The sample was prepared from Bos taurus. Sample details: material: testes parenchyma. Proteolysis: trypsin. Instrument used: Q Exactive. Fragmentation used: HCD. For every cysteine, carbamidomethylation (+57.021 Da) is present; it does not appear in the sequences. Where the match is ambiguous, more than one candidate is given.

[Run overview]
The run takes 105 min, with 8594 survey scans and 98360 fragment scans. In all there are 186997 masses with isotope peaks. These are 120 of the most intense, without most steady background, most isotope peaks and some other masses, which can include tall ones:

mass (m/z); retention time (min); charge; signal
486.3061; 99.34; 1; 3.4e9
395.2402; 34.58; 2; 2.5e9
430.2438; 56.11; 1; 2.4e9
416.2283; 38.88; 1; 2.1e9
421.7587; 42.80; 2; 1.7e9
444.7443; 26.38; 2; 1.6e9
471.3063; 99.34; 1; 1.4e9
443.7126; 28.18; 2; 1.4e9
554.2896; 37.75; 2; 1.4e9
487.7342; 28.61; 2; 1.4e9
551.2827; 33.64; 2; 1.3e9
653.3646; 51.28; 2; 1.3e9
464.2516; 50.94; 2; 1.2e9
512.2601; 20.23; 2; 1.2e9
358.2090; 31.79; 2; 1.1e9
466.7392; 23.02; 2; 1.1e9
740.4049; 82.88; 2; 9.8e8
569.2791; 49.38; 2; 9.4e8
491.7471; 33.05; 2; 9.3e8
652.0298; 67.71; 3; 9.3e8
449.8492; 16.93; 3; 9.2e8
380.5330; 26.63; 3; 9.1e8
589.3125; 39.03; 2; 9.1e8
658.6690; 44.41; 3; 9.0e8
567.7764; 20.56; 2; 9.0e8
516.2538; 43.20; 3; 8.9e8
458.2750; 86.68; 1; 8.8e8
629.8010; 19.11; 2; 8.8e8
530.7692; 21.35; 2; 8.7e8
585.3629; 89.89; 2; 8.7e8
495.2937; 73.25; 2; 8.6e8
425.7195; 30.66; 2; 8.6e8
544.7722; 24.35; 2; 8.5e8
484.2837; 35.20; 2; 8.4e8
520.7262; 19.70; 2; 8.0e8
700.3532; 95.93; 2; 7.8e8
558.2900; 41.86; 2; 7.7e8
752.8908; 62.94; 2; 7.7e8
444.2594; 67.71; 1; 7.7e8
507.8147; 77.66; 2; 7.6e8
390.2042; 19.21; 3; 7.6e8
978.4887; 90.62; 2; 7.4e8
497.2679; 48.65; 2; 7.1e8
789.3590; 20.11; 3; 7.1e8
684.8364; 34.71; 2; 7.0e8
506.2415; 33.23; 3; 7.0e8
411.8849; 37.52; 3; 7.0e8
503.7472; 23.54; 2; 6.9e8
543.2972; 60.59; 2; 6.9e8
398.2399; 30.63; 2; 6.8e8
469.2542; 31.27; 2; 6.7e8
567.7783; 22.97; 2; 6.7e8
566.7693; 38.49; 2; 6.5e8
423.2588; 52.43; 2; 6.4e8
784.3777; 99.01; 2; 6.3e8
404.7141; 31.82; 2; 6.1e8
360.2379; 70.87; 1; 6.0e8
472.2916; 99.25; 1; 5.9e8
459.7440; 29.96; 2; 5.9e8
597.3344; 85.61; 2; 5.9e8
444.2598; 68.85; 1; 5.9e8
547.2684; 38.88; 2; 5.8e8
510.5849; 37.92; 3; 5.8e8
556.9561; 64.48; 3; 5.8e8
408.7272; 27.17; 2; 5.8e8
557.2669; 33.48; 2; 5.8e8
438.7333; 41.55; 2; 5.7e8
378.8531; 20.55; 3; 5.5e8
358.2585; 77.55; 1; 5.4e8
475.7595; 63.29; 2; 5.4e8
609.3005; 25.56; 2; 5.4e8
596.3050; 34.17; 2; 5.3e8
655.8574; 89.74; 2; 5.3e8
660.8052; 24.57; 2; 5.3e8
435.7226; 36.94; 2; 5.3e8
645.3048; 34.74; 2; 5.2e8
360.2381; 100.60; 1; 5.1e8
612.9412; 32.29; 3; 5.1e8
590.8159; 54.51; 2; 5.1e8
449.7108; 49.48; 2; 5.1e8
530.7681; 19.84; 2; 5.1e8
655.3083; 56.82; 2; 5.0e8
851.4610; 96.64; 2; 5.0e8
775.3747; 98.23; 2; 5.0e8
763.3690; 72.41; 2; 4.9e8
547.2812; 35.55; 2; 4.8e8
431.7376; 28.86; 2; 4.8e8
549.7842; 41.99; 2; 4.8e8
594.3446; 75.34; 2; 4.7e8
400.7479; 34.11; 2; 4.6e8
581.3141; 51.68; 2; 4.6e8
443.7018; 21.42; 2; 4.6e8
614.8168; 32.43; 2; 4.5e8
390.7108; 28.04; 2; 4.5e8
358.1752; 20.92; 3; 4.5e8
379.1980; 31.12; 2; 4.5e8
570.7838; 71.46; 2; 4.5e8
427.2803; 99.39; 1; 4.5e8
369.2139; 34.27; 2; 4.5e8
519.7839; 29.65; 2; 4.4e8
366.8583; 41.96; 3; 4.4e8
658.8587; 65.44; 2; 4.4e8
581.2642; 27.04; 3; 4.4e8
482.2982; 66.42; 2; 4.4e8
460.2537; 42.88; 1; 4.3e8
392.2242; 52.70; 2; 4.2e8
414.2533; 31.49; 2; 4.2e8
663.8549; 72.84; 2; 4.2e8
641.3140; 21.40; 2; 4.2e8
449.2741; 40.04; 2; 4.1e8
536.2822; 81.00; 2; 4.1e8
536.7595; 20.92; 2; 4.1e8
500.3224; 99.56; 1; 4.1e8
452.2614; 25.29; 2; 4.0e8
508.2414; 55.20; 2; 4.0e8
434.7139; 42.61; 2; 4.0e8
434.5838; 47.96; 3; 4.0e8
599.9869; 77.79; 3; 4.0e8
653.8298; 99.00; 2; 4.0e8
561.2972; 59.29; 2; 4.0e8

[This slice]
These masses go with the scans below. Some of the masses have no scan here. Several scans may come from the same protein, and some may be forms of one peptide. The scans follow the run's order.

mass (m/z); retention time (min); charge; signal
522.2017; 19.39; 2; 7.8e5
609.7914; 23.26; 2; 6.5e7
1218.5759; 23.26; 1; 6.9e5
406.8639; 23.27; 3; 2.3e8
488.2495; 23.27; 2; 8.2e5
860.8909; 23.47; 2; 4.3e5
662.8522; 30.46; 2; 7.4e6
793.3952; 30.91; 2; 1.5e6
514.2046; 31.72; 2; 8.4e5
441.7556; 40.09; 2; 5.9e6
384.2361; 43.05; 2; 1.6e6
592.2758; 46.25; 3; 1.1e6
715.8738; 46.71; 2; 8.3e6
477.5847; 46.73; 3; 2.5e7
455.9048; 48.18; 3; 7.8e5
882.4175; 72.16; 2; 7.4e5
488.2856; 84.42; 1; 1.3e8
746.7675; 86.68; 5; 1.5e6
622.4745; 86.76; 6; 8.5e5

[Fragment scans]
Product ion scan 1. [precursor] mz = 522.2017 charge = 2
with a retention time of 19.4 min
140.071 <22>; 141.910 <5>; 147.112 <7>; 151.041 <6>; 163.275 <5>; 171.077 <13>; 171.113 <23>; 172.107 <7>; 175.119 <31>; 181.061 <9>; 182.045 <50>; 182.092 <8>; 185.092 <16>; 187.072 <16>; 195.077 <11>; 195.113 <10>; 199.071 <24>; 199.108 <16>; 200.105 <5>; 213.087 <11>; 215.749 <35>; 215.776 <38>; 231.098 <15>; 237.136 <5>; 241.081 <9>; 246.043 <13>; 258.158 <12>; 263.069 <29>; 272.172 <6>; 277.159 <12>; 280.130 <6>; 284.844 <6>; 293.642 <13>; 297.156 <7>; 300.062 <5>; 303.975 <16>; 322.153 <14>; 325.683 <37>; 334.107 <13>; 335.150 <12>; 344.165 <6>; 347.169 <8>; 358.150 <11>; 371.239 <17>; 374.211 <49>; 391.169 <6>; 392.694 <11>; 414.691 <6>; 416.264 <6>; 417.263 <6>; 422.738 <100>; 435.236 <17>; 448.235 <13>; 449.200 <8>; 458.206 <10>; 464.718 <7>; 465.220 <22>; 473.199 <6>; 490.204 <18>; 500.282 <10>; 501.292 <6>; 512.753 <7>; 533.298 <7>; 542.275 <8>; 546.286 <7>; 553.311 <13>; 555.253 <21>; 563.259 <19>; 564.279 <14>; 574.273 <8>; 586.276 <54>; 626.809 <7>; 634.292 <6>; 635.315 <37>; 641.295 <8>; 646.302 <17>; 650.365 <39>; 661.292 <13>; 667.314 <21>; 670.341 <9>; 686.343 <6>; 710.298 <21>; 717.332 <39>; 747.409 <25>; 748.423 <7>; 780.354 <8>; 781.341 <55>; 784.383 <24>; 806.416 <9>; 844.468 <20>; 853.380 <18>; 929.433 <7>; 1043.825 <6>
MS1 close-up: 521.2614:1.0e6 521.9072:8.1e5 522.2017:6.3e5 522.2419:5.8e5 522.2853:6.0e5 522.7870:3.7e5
Matched peaks:
175.119 → y1
199.071 → b2-CH4SO
263.069 → b2
334.107 → b3
335.150 → y2
391.169 → y6 2+
448.235 → y3
490.204 → parent-CH4SO 2+
563.259 → y4
646.302 → y5-CH4SO
710.298 → y5
717.332 → y6-CH4SO
781.341 → y6
Match: DM(ox)AM(ox)DICR
Posterior probability: 0.90
Alternatives: n/a
Source protein: procollagen-lysine 5-dioxygenase (PLOD3, F1MET0)

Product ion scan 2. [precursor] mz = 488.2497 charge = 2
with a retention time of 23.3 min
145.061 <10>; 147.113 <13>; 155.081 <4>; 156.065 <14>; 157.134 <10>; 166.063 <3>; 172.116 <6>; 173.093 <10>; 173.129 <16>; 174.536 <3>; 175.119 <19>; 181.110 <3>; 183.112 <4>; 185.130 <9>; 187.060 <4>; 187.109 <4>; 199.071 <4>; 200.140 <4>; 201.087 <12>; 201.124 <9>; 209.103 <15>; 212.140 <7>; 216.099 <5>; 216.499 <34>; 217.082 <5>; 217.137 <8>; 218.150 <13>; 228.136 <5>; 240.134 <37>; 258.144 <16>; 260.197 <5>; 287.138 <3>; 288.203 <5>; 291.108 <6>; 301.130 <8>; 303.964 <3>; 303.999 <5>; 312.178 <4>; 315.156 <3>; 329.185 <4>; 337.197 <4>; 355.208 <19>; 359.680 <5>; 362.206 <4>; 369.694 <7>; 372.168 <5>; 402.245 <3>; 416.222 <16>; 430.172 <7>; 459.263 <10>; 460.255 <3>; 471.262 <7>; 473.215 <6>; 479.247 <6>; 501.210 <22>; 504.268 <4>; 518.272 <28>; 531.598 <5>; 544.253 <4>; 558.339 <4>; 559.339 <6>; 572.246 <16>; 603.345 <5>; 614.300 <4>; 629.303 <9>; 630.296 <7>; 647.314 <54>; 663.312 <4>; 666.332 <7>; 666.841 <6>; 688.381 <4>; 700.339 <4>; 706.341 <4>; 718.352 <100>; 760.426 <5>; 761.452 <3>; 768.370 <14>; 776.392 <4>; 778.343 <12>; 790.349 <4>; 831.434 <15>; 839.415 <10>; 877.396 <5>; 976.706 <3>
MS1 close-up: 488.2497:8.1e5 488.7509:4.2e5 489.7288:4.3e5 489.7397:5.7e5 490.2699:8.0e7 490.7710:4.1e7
Matched peaks:
145.061 → b2
147.113 → y1
157.134 → LA-CO internal
173.093 → AE-CO internal
181.110 → HA-CO internal
185.130 → LA internal
200.140 → y2-H2O
201.087 → AE internal
201.124 → y2-NH3
209.103 → HA internal
218.150 → y2
240.134 → b3-H2O
258.144 → b3
301.130 → YH internal
315.156 → y5-H2O 2+
329.185 → b4
337.197 → y3-H2O
355.208 → y3
359.680 → y6 2+
372.168 → YHA internal
416.222 → y7 2+
430.172 → EYH internal
479.247 → parent-H2O 2+
501.210 → AEYH internal
518.272 → y4
629.303 → y5-H2O
647.314 → y5
700.339 → y6-H2O
718.352 → y6
831.434 → y7
Match: GSLAEYHAK
Posterior probability: 0.99
Alternatives: n/a
Source protein: Apolipoprotein A-I (APOA1, P15497)

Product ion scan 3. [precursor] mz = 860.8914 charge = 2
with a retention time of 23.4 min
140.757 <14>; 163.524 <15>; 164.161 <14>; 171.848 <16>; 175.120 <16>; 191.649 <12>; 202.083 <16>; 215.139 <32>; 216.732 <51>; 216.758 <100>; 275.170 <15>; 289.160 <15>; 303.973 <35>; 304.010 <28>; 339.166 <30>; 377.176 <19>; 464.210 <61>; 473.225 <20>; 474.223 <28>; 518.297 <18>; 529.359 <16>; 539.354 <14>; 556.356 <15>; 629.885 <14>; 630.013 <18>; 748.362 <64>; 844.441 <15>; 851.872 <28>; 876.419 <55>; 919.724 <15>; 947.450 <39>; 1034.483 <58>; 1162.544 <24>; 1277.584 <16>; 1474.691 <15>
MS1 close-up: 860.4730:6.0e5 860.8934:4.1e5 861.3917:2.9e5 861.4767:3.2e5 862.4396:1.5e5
Matched peaks:
175.120 → y1
202.083 → NS internal
215.139 → a2
339.166 → b3-H2O
377.176 → y3
464.210 → y4
474.223 → y9 2+
748.362 → y7
851.872 → parent-H2O 2+
876.419 → y8
947.450 → y9
1034.483 → y10
1162.544 → y11
1277.584 → y12
Match: EINSDQSAQGNISSDR
Posterior probability: 0.99
Alternatives: n/a
Source protein: PDS5 cohesin associated factor A (PDS5A, A0AAA9T8D8)

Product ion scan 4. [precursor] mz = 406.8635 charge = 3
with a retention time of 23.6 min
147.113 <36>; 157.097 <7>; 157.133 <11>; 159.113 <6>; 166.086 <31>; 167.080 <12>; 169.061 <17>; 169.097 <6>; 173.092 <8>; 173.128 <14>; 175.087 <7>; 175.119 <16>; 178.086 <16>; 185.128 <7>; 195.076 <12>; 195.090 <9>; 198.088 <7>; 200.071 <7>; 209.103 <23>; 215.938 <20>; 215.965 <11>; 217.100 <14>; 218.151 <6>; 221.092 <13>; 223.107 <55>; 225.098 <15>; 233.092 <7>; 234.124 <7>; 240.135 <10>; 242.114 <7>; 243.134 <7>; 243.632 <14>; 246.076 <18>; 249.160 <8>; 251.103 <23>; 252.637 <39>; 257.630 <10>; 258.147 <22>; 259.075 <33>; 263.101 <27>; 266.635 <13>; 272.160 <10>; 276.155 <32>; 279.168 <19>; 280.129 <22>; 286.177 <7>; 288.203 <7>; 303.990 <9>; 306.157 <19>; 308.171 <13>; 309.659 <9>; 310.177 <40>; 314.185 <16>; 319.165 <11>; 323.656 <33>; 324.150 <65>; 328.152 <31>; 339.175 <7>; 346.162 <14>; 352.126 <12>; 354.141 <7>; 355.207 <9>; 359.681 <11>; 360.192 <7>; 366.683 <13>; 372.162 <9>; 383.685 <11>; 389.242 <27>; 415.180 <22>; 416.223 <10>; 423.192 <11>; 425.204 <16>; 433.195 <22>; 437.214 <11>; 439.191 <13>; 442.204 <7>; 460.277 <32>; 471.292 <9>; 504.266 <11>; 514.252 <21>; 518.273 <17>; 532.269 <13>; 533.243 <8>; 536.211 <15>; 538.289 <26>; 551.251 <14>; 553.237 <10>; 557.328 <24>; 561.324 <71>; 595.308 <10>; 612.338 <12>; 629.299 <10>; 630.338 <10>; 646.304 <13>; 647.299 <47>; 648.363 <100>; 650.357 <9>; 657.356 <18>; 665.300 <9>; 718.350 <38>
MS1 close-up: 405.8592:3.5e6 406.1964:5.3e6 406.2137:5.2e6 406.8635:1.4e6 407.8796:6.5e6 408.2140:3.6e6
Relative to scan 2, this peptide measures about 243.08 Da heavier. The two peak together, so the shorter may have broken off the longer in the ion source. The peaks in common include that scan's y1, y2, y3, y4, y6, y6 2+ and y7 2+.
Matched peaks:
147.113 → y1
169.061 → b2-H2O
218.151 → y2
355.207 → y3
359.681 → y6 2+
416.223 → y7 2+
518.273 → y4
629.299 → y5-H2O
718.350 → y6
Match: EGGGSLAEYHAK
Posterior probability: 0.90
Alternatives: n/a
Source protein: Apolipoprotein A-I (APOA1, P15497)

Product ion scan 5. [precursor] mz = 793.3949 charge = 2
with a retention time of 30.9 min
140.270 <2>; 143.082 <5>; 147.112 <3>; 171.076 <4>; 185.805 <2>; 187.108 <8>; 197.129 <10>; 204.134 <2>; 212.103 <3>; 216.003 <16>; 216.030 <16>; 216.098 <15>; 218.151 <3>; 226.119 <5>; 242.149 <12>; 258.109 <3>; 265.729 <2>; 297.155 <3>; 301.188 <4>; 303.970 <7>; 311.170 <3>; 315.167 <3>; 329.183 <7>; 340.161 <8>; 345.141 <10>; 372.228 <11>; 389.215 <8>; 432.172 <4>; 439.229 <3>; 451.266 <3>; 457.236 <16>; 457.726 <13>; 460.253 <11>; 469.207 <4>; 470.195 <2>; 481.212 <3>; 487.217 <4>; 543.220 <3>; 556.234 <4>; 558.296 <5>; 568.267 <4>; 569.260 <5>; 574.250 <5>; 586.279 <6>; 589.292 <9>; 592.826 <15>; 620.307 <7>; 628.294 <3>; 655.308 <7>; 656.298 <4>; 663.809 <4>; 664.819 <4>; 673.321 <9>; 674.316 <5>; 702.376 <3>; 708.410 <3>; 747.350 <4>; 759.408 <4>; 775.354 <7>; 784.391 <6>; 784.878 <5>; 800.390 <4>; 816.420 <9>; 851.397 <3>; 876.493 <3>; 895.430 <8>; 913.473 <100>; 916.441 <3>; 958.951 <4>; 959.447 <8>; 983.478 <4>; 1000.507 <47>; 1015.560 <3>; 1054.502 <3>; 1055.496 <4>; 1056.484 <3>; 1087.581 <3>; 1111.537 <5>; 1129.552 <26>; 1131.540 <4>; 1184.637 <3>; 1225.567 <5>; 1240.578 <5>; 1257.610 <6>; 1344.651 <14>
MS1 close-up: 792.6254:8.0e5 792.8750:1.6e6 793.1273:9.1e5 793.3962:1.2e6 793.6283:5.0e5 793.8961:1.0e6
Matched peaks:
143.082 → b2
147.112 → y1
187.108 → VS internal
212.103 → PGG internal
216.098 → SQ internal
218.151 → y2
242.149 → b3
258.109 → QE internal
301.188 → a4
311.170 → b4-H2O
315.167 → y3-NH3
329.183 → b4
345.141 → SQE internal
389.215 → y4
432.172 → SQES internal
439.229 → b5-H2O
457.236 → b5
460.253 → y5
568.267 → b6-H2O
569.260 → b6-NH3
586.279 → b6
589.292 → y6
620.307 → y13-H2O 2+
655.308 → b7-H2O
656.298 → b7-NH3
663.809 → y14-H2O 2+
673.321 → b7
702.376 → y7
759.408 → y8
784.391 → parent-H2O 2+
784.878 → parent-NH3 2+
816.420 → y9
913.473 → y10
983.478 → y11-NH3
1000.507 → y11
1111.537 → y12-H2O
1129.552 → y12
1240.578 → y13-NH3
1257.610 → y13
1344.651 → y14
Match: AAVSQESPGGLEAGNAK
Posterior probability: 0.99
Alternatives: n/a
Source protein: PDS5 cohesin associated factor A (PDS5A, A0AAA9T8D8)

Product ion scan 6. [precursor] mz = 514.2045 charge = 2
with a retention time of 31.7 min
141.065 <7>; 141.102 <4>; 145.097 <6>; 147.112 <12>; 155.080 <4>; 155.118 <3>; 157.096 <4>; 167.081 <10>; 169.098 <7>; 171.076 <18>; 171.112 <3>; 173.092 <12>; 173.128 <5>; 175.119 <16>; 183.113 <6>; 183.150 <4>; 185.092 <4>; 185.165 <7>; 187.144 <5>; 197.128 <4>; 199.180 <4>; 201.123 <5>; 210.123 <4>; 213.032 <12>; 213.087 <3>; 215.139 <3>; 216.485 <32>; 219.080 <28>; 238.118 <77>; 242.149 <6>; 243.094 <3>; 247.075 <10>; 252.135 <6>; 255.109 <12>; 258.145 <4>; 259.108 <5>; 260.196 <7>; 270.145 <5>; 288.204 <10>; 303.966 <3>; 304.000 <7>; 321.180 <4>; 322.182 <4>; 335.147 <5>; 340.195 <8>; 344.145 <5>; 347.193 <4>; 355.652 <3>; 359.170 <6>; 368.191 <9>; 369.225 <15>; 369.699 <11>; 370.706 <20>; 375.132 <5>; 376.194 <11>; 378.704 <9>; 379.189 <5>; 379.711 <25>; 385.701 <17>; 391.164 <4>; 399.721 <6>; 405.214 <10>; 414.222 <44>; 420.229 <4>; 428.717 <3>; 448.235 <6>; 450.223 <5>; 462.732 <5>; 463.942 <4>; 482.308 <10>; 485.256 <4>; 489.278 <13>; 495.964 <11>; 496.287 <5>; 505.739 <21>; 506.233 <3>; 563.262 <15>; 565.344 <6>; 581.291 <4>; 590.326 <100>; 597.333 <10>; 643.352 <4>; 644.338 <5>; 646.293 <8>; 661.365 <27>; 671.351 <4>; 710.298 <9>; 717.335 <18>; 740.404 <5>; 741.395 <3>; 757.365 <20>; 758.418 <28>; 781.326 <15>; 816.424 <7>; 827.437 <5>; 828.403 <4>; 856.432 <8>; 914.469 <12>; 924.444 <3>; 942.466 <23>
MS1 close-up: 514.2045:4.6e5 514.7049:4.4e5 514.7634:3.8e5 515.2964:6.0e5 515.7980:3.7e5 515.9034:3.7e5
Against scan 1, the neutral mass is about 15.99 Da lighter. Recurring here: scan 1's y1, y2, y3, y4, y5 and y6. Shifted by that mass: that scan's b2 to 247.075.
Matched peaks:
175.119 → y1
219.080 → a2
247.075 → b2
335.147 → y2
355.652 → y5 2+
448.235 → y3
563.262 → y4
710.298 → y5
717.335 → y6-CH4SO
781.326 → y6
Match: DMAM(ox)DICR
Posterior probability: 0.90
Alternatives: n/a
Source protein: procollagen-lysine 5-dioxygenase (PLOD3, F1MET0)
Likely also present: TAVCDIPPR, charge 2, m/z 514.76; its peaks: b2 173.092, y3 369.225, y4 482.308, y5 597.333, y6 757.365, y7 856.432

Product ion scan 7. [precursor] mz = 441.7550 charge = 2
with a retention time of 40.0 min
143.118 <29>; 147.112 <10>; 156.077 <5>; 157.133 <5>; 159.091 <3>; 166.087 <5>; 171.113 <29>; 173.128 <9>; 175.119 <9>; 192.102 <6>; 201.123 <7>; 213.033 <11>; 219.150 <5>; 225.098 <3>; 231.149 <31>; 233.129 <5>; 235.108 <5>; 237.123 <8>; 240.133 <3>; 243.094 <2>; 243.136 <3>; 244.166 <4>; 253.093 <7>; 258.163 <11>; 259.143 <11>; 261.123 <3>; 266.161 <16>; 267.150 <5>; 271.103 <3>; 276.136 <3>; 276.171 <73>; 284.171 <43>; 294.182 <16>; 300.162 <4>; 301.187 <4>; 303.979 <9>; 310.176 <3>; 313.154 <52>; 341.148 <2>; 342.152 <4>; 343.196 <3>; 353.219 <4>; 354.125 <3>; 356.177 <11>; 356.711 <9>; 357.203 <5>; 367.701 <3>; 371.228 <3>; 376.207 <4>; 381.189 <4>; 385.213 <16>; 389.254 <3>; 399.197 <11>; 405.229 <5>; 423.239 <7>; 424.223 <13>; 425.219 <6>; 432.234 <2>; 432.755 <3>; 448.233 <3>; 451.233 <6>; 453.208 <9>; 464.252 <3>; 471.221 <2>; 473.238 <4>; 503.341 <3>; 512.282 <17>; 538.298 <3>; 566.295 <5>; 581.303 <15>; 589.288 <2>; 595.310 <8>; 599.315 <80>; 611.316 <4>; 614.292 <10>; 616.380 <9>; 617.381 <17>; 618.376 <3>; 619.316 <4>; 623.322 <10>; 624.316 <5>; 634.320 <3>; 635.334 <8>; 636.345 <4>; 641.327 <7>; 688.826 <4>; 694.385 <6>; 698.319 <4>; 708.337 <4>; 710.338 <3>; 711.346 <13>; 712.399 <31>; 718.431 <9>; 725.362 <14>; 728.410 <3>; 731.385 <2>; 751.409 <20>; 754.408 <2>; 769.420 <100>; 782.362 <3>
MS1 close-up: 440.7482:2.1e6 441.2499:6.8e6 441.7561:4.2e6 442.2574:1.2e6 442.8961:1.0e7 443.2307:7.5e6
Matched peaks:
143.118 → a2
147.112 → y1
171.113 → b2
173.128 → LS-CO internal
201.123 → LS internal
225.098 → DH-CO internal
253.093 → DH internal
266.161 → y2-H2O
284.171 → y2
300.162 → y5 2+
353.219 → b4-H2O
371.228 → b4
376.207 → y7-H2O 2+
381.189 → y3-H2O
385.213 → y7 2+
399.197 → y3
453.208 → SLDH internal
512.282 → y4
581.303 → y5-H2O
599.315 → y5
694.385 → y6-H2O
712.399 → y6
751.409 → y7-H2O
769.420 → y7
Match: LGLSLDHK
Posterior probability: 0.99
Alternatives: n/a
Source protein: procollagen-lysine 5-dioxygenase (PLOD3, F1MET0)

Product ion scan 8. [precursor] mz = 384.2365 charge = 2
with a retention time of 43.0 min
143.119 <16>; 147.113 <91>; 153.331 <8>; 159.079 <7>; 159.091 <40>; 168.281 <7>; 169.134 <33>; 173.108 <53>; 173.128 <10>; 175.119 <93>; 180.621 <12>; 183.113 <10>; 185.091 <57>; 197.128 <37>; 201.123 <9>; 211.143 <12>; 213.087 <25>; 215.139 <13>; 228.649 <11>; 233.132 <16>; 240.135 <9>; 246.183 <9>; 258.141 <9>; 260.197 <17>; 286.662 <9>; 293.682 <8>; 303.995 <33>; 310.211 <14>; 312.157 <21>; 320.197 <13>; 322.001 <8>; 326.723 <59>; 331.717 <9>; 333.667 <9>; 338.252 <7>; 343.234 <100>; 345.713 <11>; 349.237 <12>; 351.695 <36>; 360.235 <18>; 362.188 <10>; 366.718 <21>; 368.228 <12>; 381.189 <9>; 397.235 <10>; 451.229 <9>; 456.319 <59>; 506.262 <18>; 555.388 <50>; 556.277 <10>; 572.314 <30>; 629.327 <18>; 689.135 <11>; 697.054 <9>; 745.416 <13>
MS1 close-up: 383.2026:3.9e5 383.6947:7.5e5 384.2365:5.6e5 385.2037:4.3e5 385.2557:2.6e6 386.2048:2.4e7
Matched peaks:
147.113 → y1
185.091 → a2
213.087 → b2
246.183 → y2
310.211 → PVL internal
312.157 → b3
326.723 → y6 2+
343.234 → y3
456.319 → y4
555.388 → y5
Match: DPVLPVK
Posterior probability: 0.99
Alternatives: n/a
Source protein: PDS5 cohesin associated factor A (PDS5A, A0AAA9T8D8)

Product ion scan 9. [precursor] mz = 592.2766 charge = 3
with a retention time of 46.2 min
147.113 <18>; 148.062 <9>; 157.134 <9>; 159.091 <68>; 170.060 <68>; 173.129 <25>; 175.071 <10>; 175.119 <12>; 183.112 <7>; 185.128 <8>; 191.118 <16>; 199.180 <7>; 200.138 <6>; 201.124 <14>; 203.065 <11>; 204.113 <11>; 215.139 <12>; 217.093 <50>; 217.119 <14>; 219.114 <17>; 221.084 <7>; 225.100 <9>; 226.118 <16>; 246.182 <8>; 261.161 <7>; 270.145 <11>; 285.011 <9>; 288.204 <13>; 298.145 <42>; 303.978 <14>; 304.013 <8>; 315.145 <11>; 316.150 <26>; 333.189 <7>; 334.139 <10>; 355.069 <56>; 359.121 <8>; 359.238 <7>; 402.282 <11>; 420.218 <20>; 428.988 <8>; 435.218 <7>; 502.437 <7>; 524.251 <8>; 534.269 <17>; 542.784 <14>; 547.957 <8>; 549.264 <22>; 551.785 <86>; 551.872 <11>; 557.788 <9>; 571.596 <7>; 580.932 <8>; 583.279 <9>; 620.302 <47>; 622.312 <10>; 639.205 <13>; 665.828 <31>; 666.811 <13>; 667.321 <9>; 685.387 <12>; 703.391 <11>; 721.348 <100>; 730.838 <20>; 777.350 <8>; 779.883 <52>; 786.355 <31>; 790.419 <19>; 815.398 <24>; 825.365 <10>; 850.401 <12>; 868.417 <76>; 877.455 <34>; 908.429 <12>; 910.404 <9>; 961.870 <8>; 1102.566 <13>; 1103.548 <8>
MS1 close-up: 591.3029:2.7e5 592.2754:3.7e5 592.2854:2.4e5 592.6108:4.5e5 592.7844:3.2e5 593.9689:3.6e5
Matched peaks:
147.113 → y1
159.091 → imm W
246.182 → y2
315.145 → b2
359.121 → QDD internal
402.282 → y3
542.784 → y9-H2O 2+
551.785 → y9 2+
666.811 → y11 2+
685.387 → y5-H2O
703.391 → y5
730.838 → y12 2+
786.355 → y13-NH3 2+
790.419 → y6
877.455 → y7
1102.566 → y9
Match: WQQDDPQSSWDRVK
Posterior probability: 0.99
Alternatives: n/a
Source protein: Apolipoprotein A-I (APOA1, P15497)

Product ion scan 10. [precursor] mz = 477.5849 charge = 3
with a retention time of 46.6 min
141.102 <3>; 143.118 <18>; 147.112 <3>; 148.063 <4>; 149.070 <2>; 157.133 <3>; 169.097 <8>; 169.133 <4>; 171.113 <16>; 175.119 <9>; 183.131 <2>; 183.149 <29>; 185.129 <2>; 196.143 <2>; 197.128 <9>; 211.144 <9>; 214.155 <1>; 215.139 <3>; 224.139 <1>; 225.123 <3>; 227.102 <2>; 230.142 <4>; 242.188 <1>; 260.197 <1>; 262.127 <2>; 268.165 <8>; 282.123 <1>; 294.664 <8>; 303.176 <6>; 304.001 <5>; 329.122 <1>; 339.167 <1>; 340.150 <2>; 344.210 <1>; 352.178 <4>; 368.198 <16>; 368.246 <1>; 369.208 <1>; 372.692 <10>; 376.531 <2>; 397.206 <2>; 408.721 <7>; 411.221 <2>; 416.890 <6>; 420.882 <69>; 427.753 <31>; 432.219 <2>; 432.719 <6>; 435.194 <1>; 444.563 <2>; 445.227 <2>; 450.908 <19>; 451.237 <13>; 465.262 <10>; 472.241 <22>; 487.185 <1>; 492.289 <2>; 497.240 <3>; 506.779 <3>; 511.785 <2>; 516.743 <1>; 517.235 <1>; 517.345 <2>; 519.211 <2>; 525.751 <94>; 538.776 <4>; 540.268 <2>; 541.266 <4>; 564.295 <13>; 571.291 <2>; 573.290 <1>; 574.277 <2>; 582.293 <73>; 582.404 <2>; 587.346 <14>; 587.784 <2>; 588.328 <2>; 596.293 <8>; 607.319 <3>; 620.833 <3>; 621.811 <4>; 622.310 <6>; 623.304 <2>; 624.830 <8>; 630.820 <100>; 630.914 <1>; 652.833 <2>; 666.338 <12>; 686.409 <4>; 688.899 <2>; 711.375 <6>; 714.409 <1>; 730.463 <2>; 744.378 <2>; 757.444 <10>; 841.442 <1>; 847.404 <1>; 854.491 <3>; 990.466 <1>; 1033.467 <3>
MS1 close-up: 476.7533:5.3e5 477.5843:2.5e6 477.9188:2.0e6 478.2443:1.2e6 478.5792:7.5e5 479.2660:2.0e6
Matched peaks:
141.102 → AP-CO internal
143.118 → a2
169.097 → AP internal
171.113 → b2
175.119 → y1
183.149 → PL-CO internal
211.144 → PL internal
268.165 → b3
294.664 → y5 2+
303.176 → y3
368.198 → y6 2+
397.206 → PLGE internal
420.882 → y11 3+
432.219 → y4
432.719 → y7 2+
444.563 → y12 3+
497.240 → y8 2+
516.743 → y9-H2O 2+
517.235 → y9-NH3 2+
525.751 → y9 2+
571.291 → y5-NH3
573.290 → y10-H2O 2+
582.293 → y10 2+
621.811 → y11-H2O 2+
622.310 → y11-NH3 2+
630.820 → y11 2+
666.338 → y12 2+
847.404 → y7-NH3
1033.467 → y9-NH3
Match: VAPLGEEFREGAR
Posterior probability: 0.99
Alternatives: n/a
Source protein: Apolipoprotein A-I (APOA1, P15497)

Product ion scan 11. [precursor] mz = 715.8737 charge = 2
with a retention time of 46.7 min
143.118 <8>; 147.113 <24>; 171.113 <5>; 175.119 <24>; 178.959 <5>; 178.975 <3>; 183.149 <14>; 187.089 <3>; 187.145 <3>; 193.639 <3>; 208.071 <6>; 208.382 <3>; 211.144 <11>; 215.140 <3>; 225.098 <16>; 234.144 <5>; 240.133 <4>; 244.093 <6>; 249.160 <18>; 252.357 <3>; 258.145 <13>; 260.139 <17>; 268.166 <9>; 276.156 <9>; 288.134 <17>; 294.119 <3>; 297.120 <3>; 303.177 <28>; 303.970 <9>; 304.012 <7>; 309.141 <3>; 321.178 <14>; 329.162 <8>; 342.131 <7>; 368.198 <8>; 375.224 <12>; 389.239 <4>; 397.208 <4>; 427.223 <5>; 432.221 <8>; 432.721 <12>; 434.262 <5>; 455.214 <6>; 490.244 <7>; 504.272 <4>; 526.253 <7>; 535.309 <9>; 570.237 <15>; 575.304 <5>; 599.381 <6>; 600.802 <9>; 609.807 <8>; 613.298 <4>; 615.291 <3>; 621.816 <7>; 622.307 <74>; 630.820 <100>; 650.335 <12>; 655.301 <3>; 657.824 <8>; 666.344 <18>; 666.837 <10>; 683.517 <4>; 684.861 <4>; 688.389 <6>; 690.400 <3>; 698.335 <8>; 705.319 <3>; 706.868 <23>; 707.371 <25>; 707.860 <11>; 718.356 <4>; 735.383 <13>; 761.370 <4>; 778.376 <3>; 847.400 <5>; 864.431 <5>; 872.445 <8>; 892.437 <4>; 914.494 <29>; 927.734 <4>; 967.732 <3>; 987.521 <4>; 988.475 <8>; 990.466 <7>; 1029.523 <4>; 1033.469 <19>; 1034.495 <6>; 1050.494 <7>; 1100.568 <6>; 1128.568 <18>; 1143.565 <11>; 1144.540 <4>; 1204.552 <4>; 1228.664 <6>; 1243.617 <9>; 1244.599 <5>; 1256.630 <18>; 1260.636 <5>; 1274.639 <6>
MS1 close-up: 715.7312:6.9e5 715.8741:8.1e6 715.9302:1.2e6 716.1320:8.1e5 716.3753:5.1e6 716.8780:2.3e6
Same neutral mass as scan 10, in a different charge state and at about the same time. The peaks in common include scan 10's b3, y1, y3, y4, y6 2+, y7 2+, y11 2+ and y12 2+.
Matched peaks:
143.118 → a2
171.113 → b2
175.119 → y1
183.149 → PL-CO internal
211.144 → PL internal
268.166 → b3
303.177 → y3
368.198 → y6 2+
397.208 → PLGE internal
432.221 → y4
432.721 → y7 2+
490.244 → FREG internal
526.253 → PLGEE internal
621.816 → y11-H2O 2+
622.307 → y11-NH3 2+
630.820 → y11 2+
657.824 → y12-NH3 2+
666.344 → y12 2+
706.868 → parent-H2O 2+
707.371 → parent-H2O 2+ isotope
718.356 → y6-NH3
735.383 → y6
847.400 → y7-NH3
864.431 → y7
1033.469 → y9-NH3
1050.494 → y9
1100.568 → a10
1128.568 → b10
1243.617 → y11-NH3
1256.630 → b12
1260.636 → y11
Match: VAPLGEEFREGAR
Posterior probability: 0.99
Alternatives: n/a
Source protein: Apolipoprotein A-I (APOA1, P15497)

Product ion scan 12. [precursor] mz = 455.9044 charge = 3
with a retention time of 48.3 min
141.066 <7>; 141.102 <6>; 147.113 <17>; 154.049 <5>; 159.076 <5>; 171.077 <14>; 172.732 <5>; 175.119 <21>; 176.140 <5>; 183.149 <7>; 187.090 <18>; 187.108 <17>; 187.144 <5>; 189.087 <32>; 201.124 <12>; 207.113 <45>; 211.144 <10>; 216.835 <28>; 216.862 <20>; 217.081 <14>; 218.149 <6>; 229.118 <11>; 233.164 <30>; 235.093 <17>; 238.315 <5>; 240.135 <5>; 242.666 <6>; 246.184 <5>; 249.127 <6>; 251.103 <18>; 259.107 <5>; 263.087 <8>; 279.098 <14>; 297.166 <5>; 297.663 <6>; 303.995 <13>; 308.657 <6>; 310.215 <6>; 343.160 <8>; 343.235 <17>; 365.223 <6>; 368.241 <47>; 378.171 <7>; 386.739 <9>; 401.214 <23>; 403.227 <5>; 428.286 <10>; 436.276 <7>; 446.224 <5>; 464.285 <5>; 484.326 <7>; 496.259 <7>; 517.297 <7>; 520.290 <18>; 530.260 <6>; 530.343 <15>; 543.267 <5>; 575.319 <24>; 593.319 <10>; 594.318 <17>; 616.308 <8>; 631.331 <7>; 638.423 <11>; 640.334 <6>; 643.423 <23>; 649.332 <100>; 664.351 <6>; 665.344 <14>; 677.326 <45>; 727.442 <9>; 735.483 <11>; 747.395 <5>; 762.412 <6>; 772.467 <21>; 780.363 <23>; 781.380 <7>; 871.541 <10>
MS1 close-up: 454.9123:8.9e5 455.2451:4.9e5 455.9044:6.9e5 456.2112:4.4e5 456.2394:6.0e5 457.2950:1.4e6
Matched peaks:
147.113 → y1
189.087 → a2
217.081 → b2
386.739 → y6 2+
436.276 → y7 2+
530.343 → y4
575.319 → y9 2+
631.331 → y10-NH3 2+
643.423 → y5
772.467 → y6
871.541 → y7
Match: SEDYVELVQRK
Posterior probability: 0.99
Alternatives: n/a
Source protein: procollagen-lysine 5-dioxygenase (PLOD3, F1MET0)

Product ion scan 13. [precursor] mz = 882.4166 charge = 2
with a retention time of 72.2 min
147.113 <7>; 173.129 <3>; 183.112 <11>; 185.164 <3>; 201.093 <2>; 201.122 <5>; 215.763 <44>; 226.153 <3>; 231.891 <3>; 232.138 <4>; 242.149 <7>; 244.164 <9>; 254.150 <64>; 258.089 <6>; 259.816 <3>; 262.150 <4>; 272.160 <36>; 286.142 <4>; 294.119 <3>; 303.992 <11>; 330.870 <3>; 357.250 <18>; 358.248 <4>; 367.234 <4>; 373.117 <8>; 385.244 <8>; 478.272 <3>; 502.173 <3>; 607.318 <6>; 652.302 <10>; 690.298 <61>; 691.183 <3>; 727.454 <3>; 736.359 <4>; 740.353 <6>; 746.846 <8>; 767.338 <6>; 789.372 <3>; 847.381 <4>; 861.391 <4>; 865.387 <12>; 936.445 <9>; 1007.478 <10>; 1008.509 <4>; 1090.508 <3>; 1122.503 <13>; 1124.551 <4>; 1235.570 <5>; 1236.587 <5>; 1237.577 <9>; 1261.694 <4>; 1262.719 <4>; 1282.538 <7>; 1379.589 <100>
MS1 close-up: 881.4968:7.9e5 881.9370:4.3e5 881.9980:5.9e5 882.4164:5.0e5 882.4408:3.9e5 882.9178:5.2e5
Matched peaks:
173.129 → a2
183.112 → b2-H2O
201.122 → b2
232.138 → y2
244.164 → a3
254.150 → b3-H2O
258.089 → PC internal
272.160 → b3
357.250 → a4
367.234 → b4-H2O
373.117 → PCD internal
385.244 → b4
478.272 → y4
607.318 → y5
690.298 → y12 2+
736.359 → y6
746.846 → y13 2+
847.381 → y7-H2O
936.445 → y8
1007.478 → y9
1122.503 → y10
1282.538 → y11
1379.589 → y12
Match: LSALPCDAAEEEFVGR
Posterior probability: 0.99
Alternatives: n/a
Source protein: Small ribosomal subunit protein uS9m (MRPS9, Q58DQ5)

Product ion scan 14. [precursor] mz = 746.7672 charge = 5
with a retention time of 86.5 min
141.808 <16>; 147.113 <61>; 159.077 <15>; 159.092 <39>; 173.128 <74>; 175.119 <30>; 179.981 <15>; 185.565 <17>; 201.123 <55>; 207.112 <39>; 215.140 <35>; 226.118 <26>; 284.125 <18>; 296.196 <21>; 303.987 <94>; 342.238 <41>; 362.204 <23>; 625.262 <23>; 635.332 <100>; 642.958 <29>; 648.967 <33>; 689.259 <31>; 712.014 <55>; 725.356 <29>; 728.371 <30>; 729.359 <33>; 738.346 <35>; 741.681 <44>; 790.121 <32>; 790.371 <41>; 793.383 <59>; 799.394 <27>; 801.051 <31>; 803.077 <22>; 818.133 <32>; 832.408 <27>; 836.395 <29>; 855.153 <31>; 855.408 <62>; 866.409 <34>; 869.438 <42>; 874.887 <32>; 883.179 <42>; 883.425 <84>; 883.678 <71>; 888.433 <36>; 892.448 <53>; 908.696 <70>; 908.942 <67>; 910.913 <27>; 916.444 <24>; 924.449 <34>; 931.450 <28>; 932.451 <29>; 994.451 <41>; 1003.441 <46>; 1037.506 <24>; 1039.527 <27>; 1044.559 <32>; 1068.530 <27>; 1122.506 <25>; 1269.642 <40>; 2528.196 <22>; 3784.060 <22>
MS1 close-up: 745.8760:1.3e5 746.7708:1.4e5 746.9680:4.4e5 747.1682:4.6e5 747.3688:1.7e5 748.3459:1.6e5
Matched peaks:
147.113 → y1
159.092 → imm W
173.128 → a2
201.123 → b2
296.196 → b3-H2O
362.204 → TLF internal
635.332 → y11 2+
712.014 → y18 3+
725.356 → b12-H2O 2+
728.371 → y12 2+
790.371 → b13-NH3 2+
836.395 → y14 2+
931.450 → y8
932.451 → y8 isotope
1044.559 → y9
1068.530 → b9
1269.642 → y11
Match: VTLFLHNNEVYHEPHIDESWPQLQDHFSAVK
Posterior probability: 0.90
Alternatives: n/a
Source protein: procollagen-lysine 5-dioxygenase (PLOD3, F1MET0)

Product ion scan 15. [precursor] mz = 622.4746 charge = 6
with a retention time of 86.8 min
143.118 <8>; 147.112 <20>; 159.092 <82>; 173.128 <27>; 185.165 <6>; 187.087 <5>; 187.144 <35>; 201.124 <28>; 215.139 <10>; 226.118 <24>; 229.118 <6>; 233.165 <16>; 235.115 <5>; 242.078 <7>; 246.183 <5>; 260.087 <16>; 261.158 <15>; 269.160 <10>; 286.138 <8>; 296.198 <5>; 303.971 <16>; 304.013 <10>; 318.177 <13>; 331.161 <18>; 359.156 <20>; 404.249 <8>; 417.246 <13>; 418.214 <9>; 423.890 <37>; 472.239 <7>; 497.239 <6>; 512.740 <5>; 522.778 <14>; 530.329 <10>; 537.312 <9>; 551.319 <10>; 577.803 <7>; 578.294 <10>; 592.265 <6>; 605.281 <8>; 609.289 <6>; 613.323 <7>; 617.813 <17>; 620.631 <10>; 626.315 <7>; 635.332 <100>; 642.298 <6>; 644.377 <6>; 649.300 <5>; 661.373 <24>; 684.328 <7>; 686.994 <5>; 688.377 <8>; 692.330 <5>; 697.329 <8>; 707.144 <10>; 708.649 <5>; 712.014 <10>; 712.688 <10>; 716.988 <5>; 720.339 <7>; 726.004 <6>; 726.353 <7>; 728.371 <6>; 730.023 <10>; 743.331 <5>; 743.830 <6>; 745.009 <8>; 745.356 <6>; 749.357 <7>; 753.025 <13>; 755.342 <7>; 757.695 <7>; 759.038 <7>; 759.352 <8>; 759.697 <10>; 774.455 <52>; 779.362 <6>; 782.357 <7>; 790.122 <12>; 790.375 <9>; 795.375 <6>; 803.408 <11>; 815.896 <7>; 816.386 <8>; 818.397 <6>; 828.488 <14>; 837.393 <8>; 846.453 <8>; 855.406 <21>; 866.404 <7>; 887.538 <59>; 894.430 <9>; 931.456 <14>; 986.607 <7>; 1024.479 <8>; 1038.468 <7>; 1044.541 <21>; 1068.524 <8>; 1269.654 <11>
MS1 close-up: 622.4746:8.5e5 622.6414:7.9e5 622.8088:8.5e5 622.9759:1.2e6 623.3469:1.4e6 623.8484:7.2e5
Same neutral mass as scan 14, in a different charge state and at about the same time. Recurring here: scan 14's b2, y1, y8, y9, y11, y11 2+, y12 2+ and y18 3+.
Matched peaks:
147.112 → y1
159.092 → imm W
173.128 → a2
201.124 → b2
246.183 → y2
296.198 → b3-H2O
404.249 → y4
423.890 → y11 3+
522.778 → y9 2+
551.319 → y5
577.803 → y10-H2O 2+
578.294 → y10-NH3 2+
635.332 → y11 2+
686.994 → b17 3+
688.377 → y6
712.014 → y18 3+
728.371 → y12 2+
730.023 → b18 3+
759.038 → b19 3+
790.375 → b13-NH3 2+
803.408 → y7
931.456 → y8
1044.541 → y9
1269.654 → y11
Match: VTLFLHNNEVYHEPHIDESWPQLQDHFSAVK
Posterior probability: 0.90
Alternatives: n/a
Source protein: procollagen-lysine 5-dioxygenase (PLOD3, F1MET0)
Likely also present: GSDVIIMLVGNK, charge 2, m/z 623.35; its peaks: b3 260.087, y2 261.158, y3 318.177, b4 359.156, y4 417.246, b5 472.239, y5 530.329, y6 661.373, y7 774.455, y8 887.538, y9 986.607

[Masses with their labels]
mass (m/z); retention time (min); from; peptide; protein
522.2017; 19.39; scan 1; DM(ox)AM(ox)DICR; PLOD3
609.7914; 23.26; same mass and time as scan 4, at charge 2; EGGGSLAEYHAK; APOA1
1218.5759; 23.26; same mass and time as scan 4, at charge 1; EGGGSLAEYHAK; APOA1
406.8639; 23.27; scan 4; EGGGSLAEYHAK; APOA1
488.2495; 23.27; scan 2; GSLAEYHAK; APOA1
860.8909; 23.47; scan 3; EINSDQSAQGNISSDR; PDS5A
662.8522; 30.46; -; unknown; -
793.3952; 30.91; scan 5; AAVSQESPGGLEAGNAK; PDS5A
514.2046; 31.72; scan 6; DMAM(ox)DICR; PLOD3
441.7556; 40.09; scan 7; LGLSLDHK; PLOD3
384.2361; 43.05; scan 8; DPVLPVK; PDS5A
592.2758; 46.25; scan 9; WQQDDPQSSWDRVK; APOA1
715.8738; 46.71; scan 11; VAPLGEEFREGAR; APOA1
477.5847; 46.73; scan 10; VAPLGEEFREGAR; APOA1
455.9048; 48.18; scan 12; SEDYVELVQRK; PLOD3
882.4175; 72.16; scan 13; LSALPCDAAEEEFVGR; MRPS9
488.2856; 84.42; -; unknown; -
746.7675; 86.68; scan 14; VTLFLHNNEVYHEPHIDESWPQLQDHFSAVK; PLOD3
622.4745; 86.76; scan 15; VTLFLHNNEVYHEPHIDESWPQLQDHFSAVK; PLOD3

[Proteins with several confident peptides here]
- Scans 1, 6, 7, 12, 14 and 15: 4 peptides of procollagen-lysine 5-dioxygenase (PLOD3, F1MET0). These scans cover residues 221-228, 341-371, 386-393 and 454-464 of its 751 residues.
- Scans 2, 4, 9, 10 and 11: 4 peptides of Apolipoprotein A-I (APOA1, P15497). These scans cover residues 22-35, 142-154 and 206-217 of its 265 residues.
- Scans 3, 5 and 8: 3 peptides of PDS5 cohesin associated factor A (PDS5A, A0AAA9T8D8). These scans cover residues 1100-1106, 1220-1235 and 1299-1315 of its 1354 residues.